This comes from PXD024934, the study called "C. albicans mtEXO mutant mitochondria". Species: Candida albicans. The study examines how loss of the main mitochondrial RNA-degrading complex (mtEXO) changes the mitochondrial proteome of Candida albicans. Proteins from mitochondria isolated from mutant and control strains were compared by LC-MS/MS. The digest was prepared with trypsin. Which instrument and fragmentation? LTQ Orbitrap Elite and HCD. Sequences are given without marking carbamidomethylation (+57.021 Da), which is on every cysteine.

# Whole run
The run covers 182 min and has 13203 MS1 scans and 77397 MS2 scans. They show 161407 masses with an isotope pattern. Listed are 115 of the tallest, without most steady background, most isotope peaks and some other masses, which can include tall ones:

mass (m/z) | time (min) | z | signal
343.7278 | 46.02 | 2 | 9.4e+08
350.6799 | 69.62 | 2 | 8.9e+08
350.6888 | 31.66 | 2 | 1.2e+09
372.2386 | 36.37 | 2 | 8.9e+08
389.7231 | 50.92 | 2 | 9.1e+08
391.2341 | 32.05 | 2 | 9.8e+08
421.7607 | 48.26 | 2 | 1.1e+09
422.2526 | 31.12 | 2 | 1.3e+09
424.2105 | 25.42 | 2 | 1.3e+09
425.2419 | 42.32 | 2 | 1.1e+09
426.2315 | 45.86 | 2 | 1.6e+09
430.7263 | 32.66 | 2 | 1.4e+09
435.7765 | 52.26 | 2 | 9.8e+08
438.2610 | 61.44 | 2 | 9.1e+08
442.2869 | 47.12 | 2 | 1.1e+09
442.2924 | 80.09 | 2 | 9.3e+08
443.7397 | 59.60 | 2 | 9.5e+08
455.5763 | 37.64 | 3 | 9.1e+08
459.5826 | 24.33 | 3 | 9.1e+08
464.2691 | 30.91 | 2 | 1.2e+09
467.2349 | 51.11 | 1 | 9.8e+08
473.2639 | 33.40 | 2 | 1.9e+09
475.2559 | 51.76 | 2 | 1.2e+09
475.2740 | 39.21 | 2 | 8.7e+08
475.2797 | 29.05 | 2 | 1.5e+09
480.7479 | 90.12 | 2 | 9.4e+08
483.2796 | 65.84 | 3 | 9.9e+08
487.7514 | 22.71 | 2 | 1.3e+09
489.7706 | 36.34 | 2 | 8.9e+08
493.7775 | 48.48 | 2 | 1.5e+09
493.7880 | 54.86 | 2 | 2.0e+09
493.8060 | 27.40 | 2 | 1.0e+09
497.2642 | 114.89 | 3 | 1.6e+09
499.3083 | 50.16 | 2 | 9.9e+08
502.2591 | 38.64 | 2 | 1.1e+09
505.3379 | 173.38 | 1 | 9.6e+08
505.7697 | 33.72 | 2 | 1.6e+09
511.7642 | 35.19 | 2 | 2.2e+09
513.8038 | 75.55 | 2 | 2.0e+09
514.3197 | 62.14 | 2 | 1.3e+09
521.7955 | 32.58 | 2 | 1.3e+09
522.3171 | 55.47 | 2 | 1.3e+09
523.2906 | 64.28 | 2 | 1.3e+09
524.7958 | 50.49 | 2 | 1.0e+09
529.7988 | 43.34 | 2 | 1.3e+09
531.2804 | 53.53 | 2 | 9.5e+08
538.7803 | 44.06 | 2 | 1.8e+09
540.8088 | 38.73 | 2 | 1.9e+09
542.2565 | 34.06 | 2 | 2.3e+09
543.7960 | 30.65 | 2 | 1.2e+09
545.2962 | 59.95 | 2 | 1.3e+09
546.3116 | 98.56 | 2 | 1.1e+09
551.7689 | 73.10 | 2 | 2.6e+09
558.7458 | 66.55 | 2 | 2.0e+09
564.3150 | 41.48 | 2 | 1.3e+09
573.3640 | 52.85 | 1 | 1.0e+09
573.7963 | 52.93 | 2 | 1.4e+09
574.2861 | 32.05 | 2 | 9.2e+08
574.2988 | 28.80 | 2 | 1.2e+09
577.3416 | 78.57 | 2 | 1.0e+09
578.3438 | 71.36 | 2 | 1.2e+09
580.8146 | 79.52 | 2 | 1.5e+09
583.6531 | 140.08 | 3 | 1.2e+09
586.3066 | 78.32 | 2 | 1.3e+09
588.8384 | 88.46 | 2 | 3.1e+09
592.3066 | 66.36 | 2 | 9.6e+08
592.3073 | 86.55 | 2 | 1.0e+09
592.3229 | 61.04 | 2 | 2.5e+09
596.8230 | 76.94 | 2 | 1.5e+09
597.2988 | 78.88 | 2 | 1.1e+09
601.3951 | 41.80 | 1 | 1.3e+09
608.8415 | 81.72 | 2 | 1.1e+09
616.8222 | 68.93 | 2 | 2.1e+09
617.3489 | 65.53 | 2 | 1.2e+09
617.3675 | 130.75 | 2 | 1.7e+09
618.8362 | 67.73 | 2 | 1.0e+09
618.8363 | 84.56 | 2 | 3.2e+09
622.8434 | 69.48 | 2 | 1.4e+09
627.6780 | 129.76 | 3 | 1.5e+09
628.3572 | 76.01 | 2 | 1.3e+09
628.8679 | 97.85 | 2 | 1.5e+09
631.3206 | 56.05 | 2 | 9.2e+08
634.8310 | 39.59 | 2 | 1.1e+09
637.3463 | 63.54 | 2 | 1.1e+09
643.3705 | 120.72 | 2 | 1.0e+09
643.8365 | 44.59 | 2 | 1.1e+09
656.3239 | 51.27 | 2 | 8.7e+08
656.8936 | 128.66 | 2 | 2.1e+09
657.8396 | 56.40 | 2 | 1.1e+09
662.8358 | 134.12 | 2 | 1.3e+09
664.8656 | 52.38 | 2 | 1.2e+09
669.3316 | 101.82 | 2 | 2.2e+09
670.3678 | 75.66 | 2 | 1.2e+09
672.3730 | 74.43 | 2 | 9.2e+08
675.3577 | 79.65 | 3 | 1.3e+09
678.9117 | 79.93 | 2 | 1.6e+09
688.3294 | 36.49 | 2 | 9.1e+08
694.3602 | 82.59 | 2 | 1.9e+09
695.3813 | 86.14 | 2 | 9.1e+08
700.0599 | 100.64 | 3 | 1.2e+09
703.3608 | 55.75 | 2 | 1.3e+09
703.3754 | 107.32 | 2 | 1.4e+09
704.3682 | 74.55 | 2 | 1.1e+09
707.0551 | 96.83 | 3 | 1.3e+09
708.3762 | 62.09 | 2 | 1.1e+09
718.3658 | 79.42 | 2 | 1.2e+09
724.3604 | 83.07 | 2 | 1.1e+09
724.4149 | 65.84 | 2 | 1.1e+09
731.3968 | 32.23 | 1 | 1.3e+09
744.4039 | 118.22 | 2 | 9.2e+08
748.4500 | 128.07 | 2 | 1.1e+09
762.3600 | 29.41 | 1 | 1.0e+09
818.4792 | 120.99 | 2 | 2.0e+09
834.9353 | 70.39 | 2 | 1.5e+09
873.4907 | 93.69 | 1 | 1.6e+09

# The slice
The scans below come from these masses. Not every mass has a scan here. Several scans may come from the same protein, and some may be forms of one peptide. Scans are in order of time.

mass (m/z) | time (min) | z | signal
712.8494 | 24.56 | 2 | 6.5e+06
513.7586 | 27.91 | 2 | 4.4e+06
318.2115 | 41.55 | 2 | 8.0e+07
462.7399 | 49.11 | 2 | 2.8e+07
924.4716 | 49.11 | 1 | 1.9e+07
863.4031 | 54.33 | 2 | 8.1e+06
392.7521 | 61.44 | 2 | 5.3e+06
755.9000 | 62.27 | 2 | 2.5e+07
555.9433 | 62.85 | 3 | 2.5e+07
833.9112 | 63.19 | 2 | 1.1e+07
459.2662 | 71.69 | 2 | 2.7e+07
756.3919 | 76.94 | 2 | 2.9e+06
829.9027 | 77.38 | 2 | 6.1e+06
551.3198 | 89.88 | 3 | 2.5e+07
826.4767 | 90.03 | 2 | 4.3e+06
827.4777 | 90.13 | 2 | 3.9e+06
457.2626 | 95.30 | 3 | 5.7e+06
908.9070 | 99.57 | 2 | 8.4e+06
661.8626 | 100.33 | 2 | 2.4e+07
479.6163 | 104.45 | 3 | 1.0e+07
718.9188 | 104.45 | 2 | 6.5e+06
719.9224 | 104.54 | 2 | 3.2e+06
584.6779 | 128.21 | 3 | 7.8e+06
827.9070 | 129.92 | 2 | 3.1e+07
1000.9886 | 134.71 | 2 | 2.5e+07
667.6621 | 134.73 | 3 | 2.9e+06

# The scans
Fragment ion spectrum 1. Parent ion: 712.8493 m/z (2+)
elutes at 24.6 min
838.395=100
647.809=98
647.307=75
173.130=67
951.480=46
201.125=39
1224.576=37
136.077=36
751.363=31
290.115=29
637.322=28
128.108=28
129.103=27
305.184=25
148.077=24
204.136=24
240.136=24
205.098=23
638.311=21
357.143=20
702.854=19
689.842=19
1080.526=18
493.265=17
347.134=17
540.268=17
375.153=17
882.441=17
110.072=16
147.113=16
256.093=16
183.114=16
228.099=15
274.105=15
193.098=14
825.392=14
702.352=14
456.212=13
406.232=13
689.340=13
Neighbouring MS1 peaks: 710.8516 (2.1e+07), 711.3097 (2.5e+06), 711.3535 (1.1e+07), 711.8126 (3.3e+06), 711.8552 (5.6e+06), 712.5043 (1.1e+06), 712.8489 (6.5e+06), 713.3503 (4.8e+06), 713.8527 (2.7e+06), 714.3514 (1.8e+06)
Matched peaks: 129.10 [y1-H2O], 147.11 [y1], 173.13 [a2], 183.11 [b2-H2O], 201.13 [b2], 204.14 [y2], 240.14 [b3-H2O], 256.09 [GSE-H2O internal], 274.11 [GSE internal], 305.18 [y3], 375.15 [TGSE internal], 406.23 [y4], 456.21 [b5-H2O], 493.27 [y5], 637.32 [y7], 751.36 [y8], 838.40 [y9], 951.48 [y10], 1080.53 [y11], 1224.58 [y13]
Proposed peptide: VTGSELSNGSSTTGK
Confidence in the match: 0.99

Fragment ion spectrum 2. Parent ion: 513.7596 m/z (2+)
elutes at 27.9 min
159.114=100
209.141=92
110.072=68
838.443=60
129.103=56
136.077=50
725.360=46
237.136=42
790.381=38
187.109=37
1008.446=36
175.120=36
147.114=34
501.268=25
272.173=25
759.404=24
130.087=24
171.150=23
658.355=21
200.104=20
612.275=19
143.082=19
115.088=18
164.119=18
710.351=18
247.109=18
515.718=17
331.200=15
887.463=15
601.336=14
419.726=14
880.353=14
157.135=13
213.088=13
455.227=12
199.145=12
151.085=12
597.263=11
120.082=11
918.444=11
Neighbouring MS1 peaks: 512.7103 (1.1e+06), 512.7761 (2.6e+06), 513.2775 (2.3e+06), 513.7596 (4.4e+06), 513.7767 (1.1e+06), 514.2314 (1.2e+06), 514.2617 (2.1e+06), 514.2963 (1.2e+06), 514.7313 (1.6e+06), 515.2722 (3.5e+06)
Matched peaks: 110.07 [Imm-H], 129.10 [y1-H2O], 130.09 [y1-NH3], 147.11 [y1], 187.11 [y2-NH3], 209.14 [a2], 237.14 [b2], 790.38 [y7]
Proposed peptide: HVPDICTGK
Confidence in the match: 0.90

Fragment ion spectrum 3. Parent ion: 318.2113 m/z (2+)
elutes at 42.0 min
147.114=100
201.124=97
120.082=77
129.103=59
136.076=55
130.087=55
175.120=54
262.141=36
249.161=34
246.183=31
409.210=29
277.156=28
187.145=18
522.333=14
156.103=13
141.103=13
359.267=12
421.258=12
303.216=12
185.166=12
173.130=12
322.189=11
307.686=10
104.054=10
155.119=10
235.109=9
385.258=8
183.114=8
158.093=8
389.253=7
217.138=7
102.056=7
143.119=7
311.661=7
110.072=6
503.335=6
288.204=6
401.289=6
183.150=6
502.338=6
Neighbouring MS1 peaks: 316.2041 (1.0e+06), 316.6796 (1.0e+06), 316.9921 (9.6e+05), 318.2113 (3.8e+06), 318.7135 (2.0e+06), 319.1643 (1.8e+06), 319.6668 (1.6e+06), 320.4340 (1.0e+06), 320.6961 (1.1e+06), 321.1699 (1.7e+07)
Matched peaks: no ion series assigned
Proposed peptide: no reliable match

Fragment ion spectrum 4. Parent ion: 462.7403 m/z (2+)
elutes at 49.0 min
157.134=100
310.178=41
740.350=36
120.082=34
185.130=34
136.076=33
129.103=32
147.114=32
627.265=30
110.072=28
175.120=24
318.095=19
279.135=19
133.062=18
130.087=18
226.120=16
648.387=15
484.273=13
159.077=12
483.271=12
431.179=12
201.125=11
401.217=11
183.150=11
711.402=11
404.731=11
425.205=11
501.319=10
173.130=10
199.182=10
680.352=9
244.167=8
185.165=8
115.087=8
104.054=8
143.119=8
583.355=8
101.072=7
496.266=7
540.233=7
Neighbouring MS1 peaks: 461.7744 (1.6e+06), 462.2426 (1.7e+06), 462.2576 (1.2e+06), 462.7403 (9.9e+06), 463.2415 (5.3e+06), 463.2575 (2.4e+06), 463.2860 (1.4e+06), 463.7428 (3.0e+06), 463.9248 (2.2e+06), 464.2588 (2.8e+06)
Matched peaks: 129.10 [y1-H2O], 130.09 [y1-NH3], 136.08 [Imm-Y], 147.11 [y1], 157.13 [a2], 173.13 [LS-CO internal], 185.13 [b2], 201.13 [LS internal], 310.18 [y2], 318.10 [SDD internal], 425.21 [y3], 431.18 [LSDD internal], 540.23 [y4], 627.27 [y5], 740.35 [y6]
Proposed peptide: ALLSDDYK
Confidence in the match: 0.99

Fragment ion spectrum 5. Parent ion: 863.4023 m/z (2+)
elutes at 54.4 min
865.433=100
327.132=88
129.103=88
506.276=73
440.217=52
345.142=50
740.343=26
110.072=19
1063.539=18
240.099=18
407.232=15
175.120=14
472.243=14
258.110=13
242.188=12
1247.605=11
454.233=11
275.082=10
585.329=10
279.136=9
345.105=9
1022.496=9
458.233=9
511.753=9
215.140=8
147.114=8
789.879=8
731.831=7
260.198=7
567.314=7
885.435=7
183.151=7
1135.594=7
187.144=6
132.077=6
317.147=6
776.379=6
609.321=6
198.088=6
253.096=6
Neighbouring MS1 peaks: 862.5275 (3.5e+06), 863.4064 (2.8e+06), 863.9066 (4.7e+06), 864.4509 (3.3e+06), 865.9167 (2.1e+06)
Matched peaks: 110.07 [Imm-H], 511.75 [b9++], 731.83 [b13-NH3++], 740.34 [b13++], 789.88 [b14++], 885.44 [b8], 1022.50 [b9]
Proposed peptide: KVGDEEINHINDDVE
Confidence in the match: 0.90

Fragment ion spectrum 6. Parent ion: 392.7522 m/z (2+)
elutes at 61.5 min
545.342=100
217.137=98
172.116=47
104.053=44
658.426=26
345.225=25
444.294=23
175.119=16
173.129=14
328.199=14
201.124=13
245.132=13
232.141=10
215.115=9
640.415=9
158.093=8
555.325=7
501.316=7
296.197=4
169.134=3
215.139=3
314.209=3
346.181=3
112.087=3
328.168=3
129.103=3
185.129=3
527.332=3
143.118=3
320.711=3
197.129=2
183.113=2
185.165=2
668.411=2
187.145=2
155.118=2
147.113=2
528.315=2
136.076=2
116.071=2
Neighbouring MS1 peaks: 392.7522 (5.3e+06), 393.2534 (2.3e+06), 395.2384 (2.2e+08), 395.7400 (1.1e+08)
Matched peaks: no ion series assigned
Proposed peptide: none found

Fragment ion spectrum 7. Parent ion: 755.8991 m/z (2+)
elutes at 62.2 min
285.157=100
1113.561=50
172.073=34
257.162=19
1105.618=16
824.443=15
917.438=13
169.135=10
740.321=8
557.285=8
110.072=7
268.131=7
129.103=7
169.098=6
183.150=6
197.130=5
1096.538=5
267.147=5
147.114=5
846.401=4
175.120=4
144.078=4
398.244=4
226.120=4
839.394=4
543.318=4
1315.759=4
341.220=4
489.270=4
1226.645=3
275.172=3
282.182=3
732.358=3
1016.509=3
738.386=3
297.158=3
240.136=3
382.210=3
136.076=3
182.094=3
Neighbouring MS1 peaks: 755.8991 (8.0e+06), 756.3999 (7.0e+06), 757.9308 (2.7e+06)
Matched peaks: 129.10 [y1-H2O], 144.08 [a2], 147.11 [y1], 169.14 [PV-CO internal], 172.07 [b2], 197.13 [PV internal], 257.16 [a3], 267.15 [b3-H2O], 268.13 [b3-NH3], 275.17 [y2], 285.16 [b3], 382.21 [PVAN internal], 398.24 [b4], 489.27 [y4], 557.29 [y10++], 732.36 [y6], 846.40 [y7], 917.44 [y8], 1016.51 [y9], 1096.54 [y10-NH3], 1113.56 [y10], 1226.65 [y11]
Proposed peptide: NGLIPVANNEDVQK
Confidence in the match: 0.99

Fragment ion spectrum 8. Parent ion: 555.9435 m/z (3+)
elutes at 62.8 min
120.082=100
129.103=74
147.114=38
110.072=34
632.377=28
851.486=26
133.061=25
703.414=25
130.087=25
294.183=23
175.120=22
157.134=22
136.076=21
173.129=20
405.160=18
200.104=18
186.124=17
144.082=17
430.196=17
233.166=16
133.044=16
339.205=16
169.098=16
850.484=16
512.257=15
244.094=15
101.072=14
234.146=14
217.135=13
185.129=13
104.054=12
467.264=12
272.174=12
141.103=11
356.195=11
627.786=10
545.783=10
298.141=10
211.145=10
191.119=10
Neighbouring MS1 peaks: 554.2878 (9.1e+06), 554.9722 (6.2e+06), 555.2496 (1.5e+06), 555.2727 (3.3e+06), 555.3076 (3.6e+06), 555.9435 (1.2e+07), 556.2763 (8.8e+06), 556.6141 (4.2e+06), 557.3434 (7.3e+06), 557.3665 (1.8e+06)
Matched peaks: 101.07 [Imm-Q], 104.05 [Imm-M], 110.07 [Imm-H], 120.08 [Imm-F], 129.10 [y1-H2O], 130.09 [y1-NH3], 136.08 [Imm-Y], 147.11 [y1], 157.13 [a2], 185.13 [b2], 294.18 [y2], 512.26 [y4], 627.79 [y10++]
Proposed peptide: IAQVHDYNNVSMFK
Confidence in the match: 0.90

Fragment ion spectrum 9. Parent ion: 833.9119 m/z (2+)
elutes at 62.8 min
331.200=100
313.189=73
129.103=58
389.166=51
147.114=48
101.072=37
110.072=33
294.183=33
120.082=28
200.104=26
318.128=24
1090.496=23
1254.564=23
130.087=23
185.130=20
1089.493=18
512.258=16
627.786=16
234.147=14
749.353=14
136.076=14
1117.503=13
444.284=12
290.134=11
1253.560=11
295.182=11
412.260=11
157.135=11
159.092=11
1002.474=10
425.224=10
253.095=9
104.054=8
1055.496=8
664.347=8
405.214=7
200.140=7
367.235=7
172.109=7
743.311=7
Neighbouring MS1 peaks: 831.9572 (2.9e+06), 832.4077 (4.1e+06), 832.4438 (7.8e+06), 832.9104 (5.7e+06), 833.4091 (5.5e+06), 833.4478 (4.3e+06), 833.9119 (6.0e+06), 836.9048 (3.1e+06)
Matched peaks: 101.07 [Imm-Q], 104.05 [Imm-M], 110.07 [Imm-H], 120.08 [Imm-F], 129.10 [y1-H2O], 130.09 [y1-NH3], 136.08 [Imm-Y], 147.11 [y1], 157.14 [a2], 172.11 [AQ-CO internal], 185.13 [b2], 200.10 [AQ internal], 253.10 [HD internal], 294.18 [y2], 295.18 [b3-H2O], 313.19 [b3], 412.26 [b4], 425.22 [y3], 512.26 [y4], 627.79 [y10++], 664.35 [b6], 1002.47 [y8], 1055.50 [b9], 1117.50 [y9], 1254.56 [y10]
Proposed peptide: IAQVHDYNNVSMFK picked at isotope +1
Confidence in the match: 0.99

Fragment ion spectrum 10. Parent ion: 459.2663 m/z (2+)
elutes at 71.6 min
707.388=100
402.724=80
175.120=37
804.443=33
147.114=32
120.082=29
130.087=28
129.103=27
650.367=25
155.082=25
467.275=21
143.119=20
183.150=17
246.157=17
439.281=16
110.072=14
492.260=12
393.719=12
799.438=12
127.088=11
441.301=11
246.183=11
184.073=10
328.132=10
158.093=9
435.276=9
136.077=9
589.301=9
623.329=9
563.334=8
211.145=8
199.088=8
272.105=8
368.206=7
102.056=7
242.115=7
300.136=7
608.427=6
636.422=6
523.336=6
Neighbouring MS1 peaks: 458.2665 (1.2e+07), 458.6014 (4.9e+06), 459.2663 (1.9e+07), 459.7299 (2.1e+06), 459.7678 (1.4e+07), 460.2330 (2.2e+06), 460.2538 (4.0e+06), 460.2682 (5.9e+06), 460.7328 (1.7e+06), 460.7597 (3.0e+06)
Matched peaks: 120.08 [Imm-F], 127.09 [PG-CO internal], 155.08 [PG internal], 158.09 [y1-NH3], 175.12 [y1], 183.15 [a2], 211.15 [b2], 242.12 [PGS internal], 393.72 [y7-H2O++], 402.72 [y7++], 435.28 [y3], 563.33 [y4], 650.37 [y5], 707.39 [y6], 804.44 [y7]
Proposed peptide: LPGSQFLR
Confidence in the match: 0.99

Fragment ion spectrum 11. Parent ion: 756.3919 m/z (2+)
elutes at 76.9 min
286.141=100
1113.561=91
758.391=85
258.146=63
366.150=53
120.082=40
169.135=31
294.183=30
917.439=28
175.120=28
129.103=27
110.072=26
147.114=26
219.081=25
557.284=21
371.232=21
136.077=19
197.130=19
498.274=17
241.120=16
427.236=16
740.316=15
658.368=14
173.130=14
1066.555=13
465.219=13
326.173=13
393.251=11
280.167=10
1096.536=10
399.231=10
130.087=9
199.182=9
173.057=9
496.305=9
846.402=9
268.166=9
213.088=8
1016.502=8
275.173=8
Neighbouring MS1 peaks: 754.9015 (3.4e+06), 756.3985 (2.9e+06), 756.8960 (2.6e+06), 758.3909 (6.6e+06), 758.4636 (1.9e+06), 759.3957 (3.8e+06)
Against scan 7, this peptide measures about 0.99 Da heavier. The peaks in common include that scan's y1, y2, y7, y8, y9, y10 and y10++. Moved by the same mass: scan 7's b2 to 173.06, b3 to 286.14, b4 to 399.23.
Matched peaks: 129.10 [y1-H2O], 130.09 [y1-NH3], 147.11 [y1], 173.06 [b2], 258.15 [a3], 268.17 [PVA internal], 275.17 [y2], 286.14 [b3], 371.23 [a4], 399.23 [b4], 557.28 [y10++], 846.40 [y7], 917.44 [y8], 1016.50 [y9], 1096.54 [y10-NH3], 1113.56 [y10]
Proposed peptide: N(+0.98)GLIPVANNEDVQK
Confidence in the match: 0.98

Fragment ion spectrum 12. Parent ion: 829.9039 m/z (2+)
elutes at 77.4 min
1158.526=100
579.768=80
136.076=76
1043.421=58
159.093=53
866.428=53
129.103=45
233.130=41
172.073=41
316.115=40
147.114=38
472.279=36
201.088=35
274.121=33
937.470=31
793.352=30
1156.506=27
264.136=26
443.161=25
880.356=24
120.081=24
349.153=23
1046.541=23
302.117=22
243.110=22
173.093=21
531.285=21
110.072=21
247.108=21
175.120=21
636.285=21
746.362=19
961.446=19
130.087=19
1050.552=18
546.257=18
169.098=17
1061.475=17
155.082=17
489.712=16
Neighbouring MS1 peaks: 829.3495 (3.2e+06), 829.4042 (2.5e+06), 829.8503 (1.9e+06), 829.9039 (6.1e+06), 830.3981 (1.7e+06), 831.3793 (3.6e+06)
Matched peaks: 120.08 [Imm-F], 129.10 [y1-H2O], 130.09 [y1-NH3], 136.08 [Imm-Y], 147.11 [y1], 264.14 [a2], 274.12 [b2-H2O], 349.15 [b3], 546.26 [PATEF internal], 866.43 [y8], 937.47 [y9], 1050.55 [y10]
Proposed peptide: QYGCVIAPATEFSSK picked at isotope +1
Confidence in the match: 0.90

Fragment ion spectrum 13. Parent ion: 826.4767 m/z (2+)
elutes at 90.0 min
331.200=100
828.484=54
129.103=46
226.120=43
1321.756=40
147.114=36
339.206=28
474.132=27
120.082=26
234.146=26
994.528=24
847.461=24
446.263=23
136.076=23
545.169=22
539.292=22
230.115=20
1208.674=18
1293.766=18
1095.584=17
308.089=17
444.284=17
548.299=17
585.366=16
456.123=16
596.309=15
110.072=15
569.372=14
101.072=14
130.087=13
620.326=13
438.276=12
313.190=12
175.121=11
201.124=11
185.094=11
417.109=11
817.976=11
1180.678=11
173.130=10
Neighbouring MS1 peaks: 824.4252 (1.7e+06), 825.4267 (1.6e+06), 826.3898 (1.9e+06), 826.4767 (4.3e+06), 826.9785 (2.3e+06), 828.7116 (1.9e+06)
Matched peaks: 101.07 [a1], 129.10 [y1-H2O], 130.09 [y1-NH3], 147.11 [y1], 185.09 [PS internal], 230.12 [a2], 234.15 [y2], 313.19 [y3-H2O], 331.20 [y3], 444.28 [y4], 539.29 [b9-H2O++], 548.30 [b9++], 1095.58 [b9], 1180.68 [a10], 1208.67 [b10], 1293.77 [a11], 1321.76 [b11]
Proposed peptide: QEQRPELLTILPSK
Confidence in the match: 0.90

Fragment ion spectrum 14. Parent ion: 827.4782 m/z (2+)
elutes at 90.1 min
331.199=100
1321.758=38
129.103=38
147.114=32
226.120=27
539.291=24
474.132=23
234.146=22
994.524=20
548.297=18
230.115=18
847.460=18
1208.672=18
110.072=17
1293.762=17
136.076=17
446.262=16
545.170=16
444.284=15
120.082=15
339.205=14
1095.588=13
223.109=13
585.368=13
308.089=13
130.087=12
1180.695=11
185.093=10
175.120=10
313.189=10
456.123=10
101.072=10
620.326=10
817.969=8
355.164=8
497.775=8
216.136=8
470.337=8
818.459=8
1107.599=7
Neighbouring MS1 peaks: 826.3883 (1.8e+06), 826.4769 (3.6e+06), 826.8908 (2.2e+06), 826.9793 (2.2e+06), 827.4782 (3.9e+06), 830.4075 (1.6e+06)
Matched peaks: 101.07 [a1], 129.10 [y1-H2O], 130.09 [y1-NH3], 147.11 [y1], 185.09 [PS internal], 216.14 [y2-H2O], 230.12 [a2], 234.15 [y2], 313.19 [y3-H2O], 331.20 [y3], 444.28 [y4], 497.78 [b8++], 539.29 [b9-H2O++], 548.30 [b9++], 817.97 [p-NH3++], 1095.59 [b9], 1208.67 [b10], 1293.76 [a11], 1321.76 [b11]
Proposed peptide: QEQRPELLTILPSK picked at isotope +2
Confidence in the match: 0.90

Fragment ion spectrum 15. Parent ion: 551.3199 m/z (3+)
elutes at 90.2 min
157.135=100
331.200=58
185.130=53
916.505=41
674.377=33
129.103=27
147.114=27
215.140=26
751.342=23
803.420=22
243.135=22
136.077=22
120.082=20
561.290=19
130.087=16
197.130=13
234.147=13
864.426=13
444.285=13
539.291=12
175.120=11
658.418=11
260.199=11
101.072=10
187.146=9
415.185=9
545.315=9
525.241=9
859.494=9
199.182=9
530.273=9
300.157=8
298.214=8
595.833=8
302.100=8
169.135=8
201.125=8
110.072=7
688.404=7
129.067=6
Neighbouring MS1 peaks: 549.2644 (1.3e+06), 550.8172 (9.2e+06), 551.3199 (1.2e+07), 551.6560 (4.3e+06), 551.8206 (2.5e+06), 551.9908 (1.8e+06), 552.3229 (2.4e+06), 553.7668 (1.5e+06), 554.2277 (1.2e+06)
Same neutral mass as scan 13, at another charge and at about the same time. Shared peaks include scan 13's y1, y2, y3 and y4.
Matched peaks: 101.07 [a1], 129.10 [y1-H2O], 130.09 [y1-NH3], 147.11 [y1], 234.15 [y2], 331.20 [y3], 444.29 [y4], 525.24 [b4-NH3], 539.29 [b9-H2O++], 545.32 [p-H2O+++], 595.83 [b10-H2O++], 658.42 [y6], 751.34 [b6-NH3], 864.43 [b7-NH3]
Proposed peptide: QEQRPELLTILPSK
Confidence in the match: 0.90
Probable second peptide in the scan: AILELGDEIK (2+), giving 185.13 [b2], 260.20 [y2], 298.21 [b3], 561.29 [y5], 674.38 [y6], 803.42 [y7], 916.51 [y8]

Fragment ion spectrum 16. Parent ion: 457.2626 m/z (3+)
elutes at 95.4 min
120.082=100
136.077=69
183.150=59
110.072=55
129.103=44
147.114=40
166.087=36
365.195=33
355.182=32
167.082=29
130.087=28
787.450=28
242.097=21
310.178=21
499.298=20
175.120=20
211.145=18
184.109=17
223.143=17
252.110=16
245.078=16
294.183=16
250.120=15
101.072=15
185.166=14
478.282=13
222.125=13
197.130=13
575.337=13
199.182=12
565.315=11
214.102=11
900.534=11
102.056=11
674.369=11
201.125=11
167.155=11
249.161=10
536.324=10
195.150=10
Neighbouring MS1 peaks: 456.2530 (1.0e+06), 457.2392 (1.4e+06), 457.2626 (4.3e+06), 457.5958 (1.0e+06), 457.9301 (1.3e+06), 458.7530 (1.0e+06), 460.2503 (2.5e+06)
Matched peaks: 101.07 [a1], 110.07 [Imm-H], 129.10 [y1-H2O], 130.09 [y1-NH3], 136.08 [Imm-Y], 147.11 [y1], 242.10 [b2-H2O], 310.18 [y2], 355.18 [b3-H2O], 365.20 [LNH internal], 478.28 [ILNH internal], 499.30 [y8++], 565.32 [b5-H2O], 575.34 [PILNH internal], 674.37 [y5], 787.45 [y6], 900.53 [y7]
Proposed peptide: QMIPILNHIYK
Confidence in the match: 0.99

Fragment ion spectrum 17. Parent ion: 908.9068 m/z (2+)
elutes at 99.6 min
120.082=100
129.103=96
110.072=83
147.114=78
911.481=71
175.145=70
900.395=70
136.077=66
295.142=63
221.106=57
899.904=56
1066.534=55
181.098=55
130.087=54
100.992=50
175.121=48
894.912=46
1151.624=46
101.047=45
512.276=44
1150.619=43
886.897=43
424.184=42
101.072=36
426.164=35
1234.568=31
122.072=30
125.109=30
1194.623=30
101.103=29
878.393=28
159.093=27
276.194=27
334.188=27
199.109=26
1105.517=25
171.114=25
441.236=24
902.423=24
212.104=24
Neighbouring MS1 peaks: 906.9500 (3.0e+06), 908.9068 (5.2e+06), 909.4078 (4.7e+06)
Matched peaks: no ion series assigned
Proposed peptide: not identified

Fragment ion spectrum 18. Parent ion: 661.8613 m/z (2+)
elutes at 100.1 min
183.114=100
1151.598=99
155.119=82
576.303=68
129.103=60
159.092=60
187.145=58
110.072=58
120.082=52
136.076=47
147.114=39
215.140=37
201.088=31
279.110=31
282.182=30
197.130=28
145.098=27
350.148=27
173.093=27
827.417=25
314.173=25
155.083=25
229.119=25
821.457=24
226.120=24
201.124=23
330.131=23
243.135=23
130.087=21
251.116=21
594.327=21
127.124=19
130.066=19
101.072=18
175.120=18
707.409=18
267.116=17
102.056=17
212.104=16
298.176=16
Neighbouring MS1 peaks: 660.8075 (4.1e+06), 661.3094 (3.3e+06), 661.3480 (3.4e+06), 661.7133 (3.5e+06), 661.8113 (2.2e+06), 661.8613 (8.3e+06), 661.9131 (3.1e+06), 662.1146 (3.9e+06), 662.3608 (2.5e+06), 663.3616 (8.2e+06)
Matched peaks: 129.10 [y1-H2O], 130.09 [y1-NH3], 136.08 [Imm-Y], 147.11 [y1], 159.09 [Imm-W], 187.15 [a2], 197.13 [b2-H2O], 215.14 [b2], 298.18 [b3-H2O], 594.33 [y5], 707.41 [y6], 821.46 [y7]
Proposed peptide: ITTWNLYGNLK
Confidence in the match: 0.99

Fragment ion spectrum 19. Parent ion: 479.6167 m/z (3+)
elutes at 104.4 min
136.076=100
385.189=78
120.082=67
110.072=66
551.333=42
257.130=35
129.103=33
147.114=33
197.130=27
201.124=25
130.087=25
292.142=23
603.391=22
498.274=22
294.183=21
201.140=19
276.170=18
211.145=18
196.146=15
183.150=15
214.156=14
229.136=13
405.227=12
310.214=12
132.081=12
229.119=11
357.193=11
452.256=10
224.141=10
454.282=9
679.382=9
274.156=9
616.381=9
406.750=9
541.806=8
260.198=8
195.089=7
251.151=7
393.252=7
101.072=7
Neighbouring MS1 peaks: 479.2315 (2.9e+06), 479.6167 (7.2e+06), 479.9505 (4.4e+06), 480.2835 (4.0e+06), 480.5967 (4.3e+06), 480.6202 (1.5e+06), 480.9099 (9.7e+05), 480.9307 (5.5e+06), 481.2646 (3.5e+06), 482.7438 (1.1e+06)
Matched peaks: 101.07 [a1], 110.07 [Imm-H], 120.08 [Imm-F], 129.10 [y1-H2O], 130.09 [y1-NH3], 147.11 [y1], 197.13 [y3++], 214.16 [a2], 224.14 [b2-H2O], 276.17 [y2-H2O], 294.18 [y2], 310.21 [PLV internal], 393.25 [y3], 452.26 [b4-H2O], 541.81 [y9++], 603.39 [y5], 679.38 [b6-H2O]
Proposed peptide: QLIDINHPLVFK
Confidence in the match: 0.90

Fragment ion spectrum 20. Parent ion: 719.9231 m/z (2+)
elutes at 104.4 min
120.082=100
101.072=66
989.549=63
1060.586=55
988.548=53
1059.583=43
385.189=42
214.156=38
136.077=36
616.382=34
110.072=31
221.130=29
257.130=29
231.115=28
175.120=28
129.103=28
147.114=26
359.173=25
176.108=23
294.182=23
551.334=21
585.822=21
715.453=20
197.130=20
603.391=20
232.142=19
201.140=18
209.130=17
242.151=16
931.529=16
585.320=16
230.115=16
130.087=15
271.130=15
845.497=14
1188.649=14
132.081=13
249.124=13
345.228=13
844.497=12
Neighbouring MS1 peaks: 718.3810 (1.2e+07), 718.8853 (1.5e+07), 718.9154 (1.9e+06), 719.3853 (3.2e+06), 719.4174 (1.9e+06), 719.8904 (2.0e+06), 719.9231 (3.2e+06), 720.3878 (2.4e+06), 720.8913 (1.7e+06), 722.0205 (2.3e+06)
Matched peaks: 101.07 [a1], 110.07 [Imm-H], 120.08 [Imm-F], 129.10 [y1-H2O], 130.09 [y1-NH3], 147.11 [y1], 214.16 [a2], 242.15 [b2], 294.18 [y2], 603.39 [y5]
Proposed peptide: QLIDINHPLVFK picked at isotope +2
Confidence in the match: 0.30
Other candidates: something else, probability 0.70

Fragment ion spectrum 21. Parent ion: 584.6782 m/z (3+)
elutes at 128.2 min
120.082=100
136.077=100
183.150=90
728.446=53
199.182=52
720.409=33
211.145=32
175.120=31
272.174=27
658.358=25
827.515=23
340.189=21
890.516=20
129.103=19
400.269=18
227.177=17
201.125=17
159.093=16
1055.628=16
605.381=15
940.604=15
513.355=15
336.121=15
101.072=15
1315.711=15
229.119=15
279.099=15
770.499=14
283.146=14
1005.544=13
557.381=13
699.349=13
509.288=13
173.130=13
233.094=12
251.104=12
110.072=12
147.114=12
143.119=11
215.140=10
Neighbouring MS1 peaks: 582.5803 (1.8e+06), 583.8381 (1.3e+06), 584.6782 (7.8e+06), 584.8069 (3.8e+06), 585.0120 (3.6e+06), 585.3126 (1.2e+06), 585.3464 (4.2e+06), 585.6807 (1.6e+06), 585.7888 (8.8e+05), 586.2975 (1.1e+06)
Matched peaks: 101.07 [Imm-Q], 175.12 [y1], 199.18 [a2], 227.18 [b2], 272.17 [y2], 340.19 [PIE internal], 400.27 [y3], 509.29 [y13+++], 513.36 [y4], 658.36 [y11++], 728.45 [y6], 827.52 [y7], 940.60 [y8], 1055.63 [y9], 1315.71 [y11]
Proposed peptide: LLPIEMDLVSQIKPR
Confidence in the match: 0.99

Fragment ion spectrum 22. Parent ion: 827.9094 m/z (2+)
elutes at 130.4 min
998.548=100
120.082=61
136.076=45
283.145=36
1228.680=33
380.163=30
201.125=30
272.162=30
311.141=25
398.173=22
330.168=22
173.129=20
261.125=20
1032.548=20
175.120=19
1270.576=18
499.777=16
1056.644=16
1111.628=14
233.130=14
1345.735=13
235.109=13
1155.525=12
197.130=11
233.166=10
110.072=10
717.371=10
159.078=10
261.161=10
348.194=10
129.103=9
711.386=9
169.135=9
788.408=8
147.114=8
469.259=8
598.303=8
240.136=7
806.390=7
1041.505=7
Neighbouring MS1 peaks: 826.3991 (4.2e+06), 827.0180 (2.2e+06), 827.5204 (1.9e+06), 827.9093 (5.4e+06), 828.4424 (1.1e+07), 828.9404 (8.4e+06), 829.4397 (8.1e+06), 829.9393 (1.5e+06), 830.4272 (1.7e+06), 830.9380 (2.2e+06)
Matched peaks: 120.08 [Imm-F], 159.08 [b2], 175.12 [y1], 272.16 [b3], 469.26 [y3], 598.30 [y4], 711.39 [y5], 1041.51 [y8], 1270.58 [y10]
Proposed peptide: TGLLDNTNDIEFFR
Confidence in the match: 0.99
Probable second peptide in the scan: FYSFLPLAHIYER (2+), giving 311.14 [b2], 398.17 [b3], 717.37 [y5], 788.41 [y6], 998.55 [y8], 1111.63 [y9], 1345.74 [y11]

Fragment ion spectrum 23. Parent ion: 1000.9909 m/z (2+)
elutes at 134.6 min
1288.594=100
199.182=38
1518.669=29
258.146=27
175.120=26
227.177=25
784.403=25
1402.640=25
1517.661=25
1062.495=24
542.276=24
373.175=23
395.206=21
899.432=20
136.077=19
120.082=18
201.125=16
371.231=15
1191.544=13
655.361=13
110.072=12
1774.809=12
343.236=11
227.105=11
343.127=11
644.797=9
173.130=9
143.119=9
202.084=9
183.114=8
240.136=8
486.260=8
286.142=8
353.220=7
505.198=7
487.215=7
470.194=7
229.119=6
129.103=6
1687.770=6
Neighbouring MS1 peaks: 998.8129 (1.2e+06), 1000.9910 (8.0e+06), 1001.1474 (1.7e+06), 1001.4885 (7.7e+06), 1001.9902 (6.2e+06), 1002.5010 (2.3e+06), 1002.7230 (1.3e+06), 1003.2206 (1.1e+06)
Matched peaks: 120.08 [Imm-F], 136.08 [Imm-Y], 173.13 [LS-CO internal], 175.12 [y1], 183.11 [LS-H2O internal], 199.18 [a2], 201.13 [LS internal], 227.11 [PE internal], 227.18 [b2], 229.12 [LD internal], 240.14 [LSG-H2O internal], 258.15 [LSG internal], 286.14 [GLD internal], 343.24 [a4], 353.22 [b4-H2O], 371.23 [b4], 373.18 [SGLD internal], 395.21 [y3], 505.20 [PEYD internal], 542.28 [y4], 644.80 [y10++], 655.36 [y5], 784.40 [y6], 899.43 [y7], 1062.50 [y8], 1191.54 [y9], 1288.59 [y10], 1402.64 [y11], 1517.66 [y12], 1518.67 [y12 isotope], 1687.77 [y14], 1774.81 [y15]
Proposed peptide: ILSGLDNPEYDEIFGYR
Confidence in the match: 0.99

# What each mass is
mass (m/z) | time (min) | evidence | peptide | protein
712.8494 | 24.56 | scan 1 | VTGSELSNGSSTTGK | SEC62
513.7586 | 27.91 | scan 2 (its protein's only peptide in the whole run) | HVPDICTGK | Uncharacterized protein (A0A1D8PQG9) (rests on one peptide)
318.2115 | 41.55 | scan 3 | unlabelled | -
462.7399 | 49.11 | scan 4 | ALLSDDYK | SEC62
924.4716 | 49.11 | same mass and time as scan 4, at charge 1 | ALLSDDYK | SEC62
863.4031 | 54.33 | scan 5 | KVGDEEINHINDDVE | SFH5
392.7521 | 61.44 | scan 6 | unlabelled | -
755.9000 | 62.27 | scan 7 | NGLIPVANNEDVQK | SEC62
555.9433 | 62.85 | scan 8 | IAQVHDYNNVSMFK | SFH5
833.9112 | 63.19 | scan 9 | IAQVHDYNNVSMFK picked at isotope +1 | SFH5
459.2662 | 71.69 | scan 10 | LPGSQFLR | SFH5
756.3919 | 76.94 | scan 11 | N(+0.98)GLIPVANNEDVQK | SEC62
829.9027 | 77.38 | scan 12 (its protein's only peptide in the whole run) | QYGCVIAPATEFSSK picked at isotope +1 | Uncharacterized protein (A0A1D8PQG9) (rests on one peptide)
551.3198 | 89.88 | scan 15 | QEQRPELLTILPSK | MSS2
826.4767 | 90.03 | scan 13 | QEQRPELLTILPSK | MSS2
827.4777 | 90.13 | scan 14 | QEQRPELLTILPSK picked at isotope +2 | MSS2
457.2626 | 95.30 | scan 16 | QMIPILNHIYK | MSS2
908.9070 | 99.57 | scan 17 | unlabelled | -
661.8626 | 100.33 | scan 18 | ITTWNLYGNLK | SFH5
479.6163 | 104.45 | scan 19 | QLIDINHPLVFK | MSS2
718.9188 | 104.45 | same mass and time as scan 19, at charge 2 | QLIDINHPLVFK | MSS2
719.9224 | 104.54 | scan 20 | QLIDINHPLVFK picked at isotope +2 (only a guess) | MSS2, if the peptide is right
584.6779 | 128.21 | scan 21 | LLPIEMDLVSQIKPR | MAK5
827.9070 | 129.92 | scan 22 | TGLLDNTNDIEFFR | SEC62
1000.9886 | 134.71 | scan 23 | ILSGLDNPEYDEIFGYR | SFH5
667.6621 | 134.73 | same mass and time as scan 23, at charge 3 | ILSGLDNPEYDEIFGYR | SFH5

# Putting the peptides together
- Scans 1, 4, 7, 11 and 22: 4 peptides of Translocation protein SEC62 (SEC62, Q5AI21). These scans cover residues 41-54, 61-68, 76-89 and 269-283 of its 293 residues.
- Scans 2 and 12: 2 peptides of Uncharacterized protein (CAALFM_C700010CA, A0A1D8PQG9). These scans cover residues 53-61 and 88-102 of its 346 residues.
- Scans 5, 8, 9, 10, 18 and 23: 5 peptides of Phosphatidylinositol transfer protein SFH5 (SFH5, Q5AP66). These scans cover residues 35-51, 128-138, 156-163, 186-199 and 306-320 of its 320 residues.
- Scans 13, 14, 15, 16 and 19: 3 peptides of Protein MSS2, mitochondrial (MSS2, A0A1D8PP45). These scans cover residues 41-54, 72-82 and 176-187 of its 421 residues. Scan 20 may belong here too.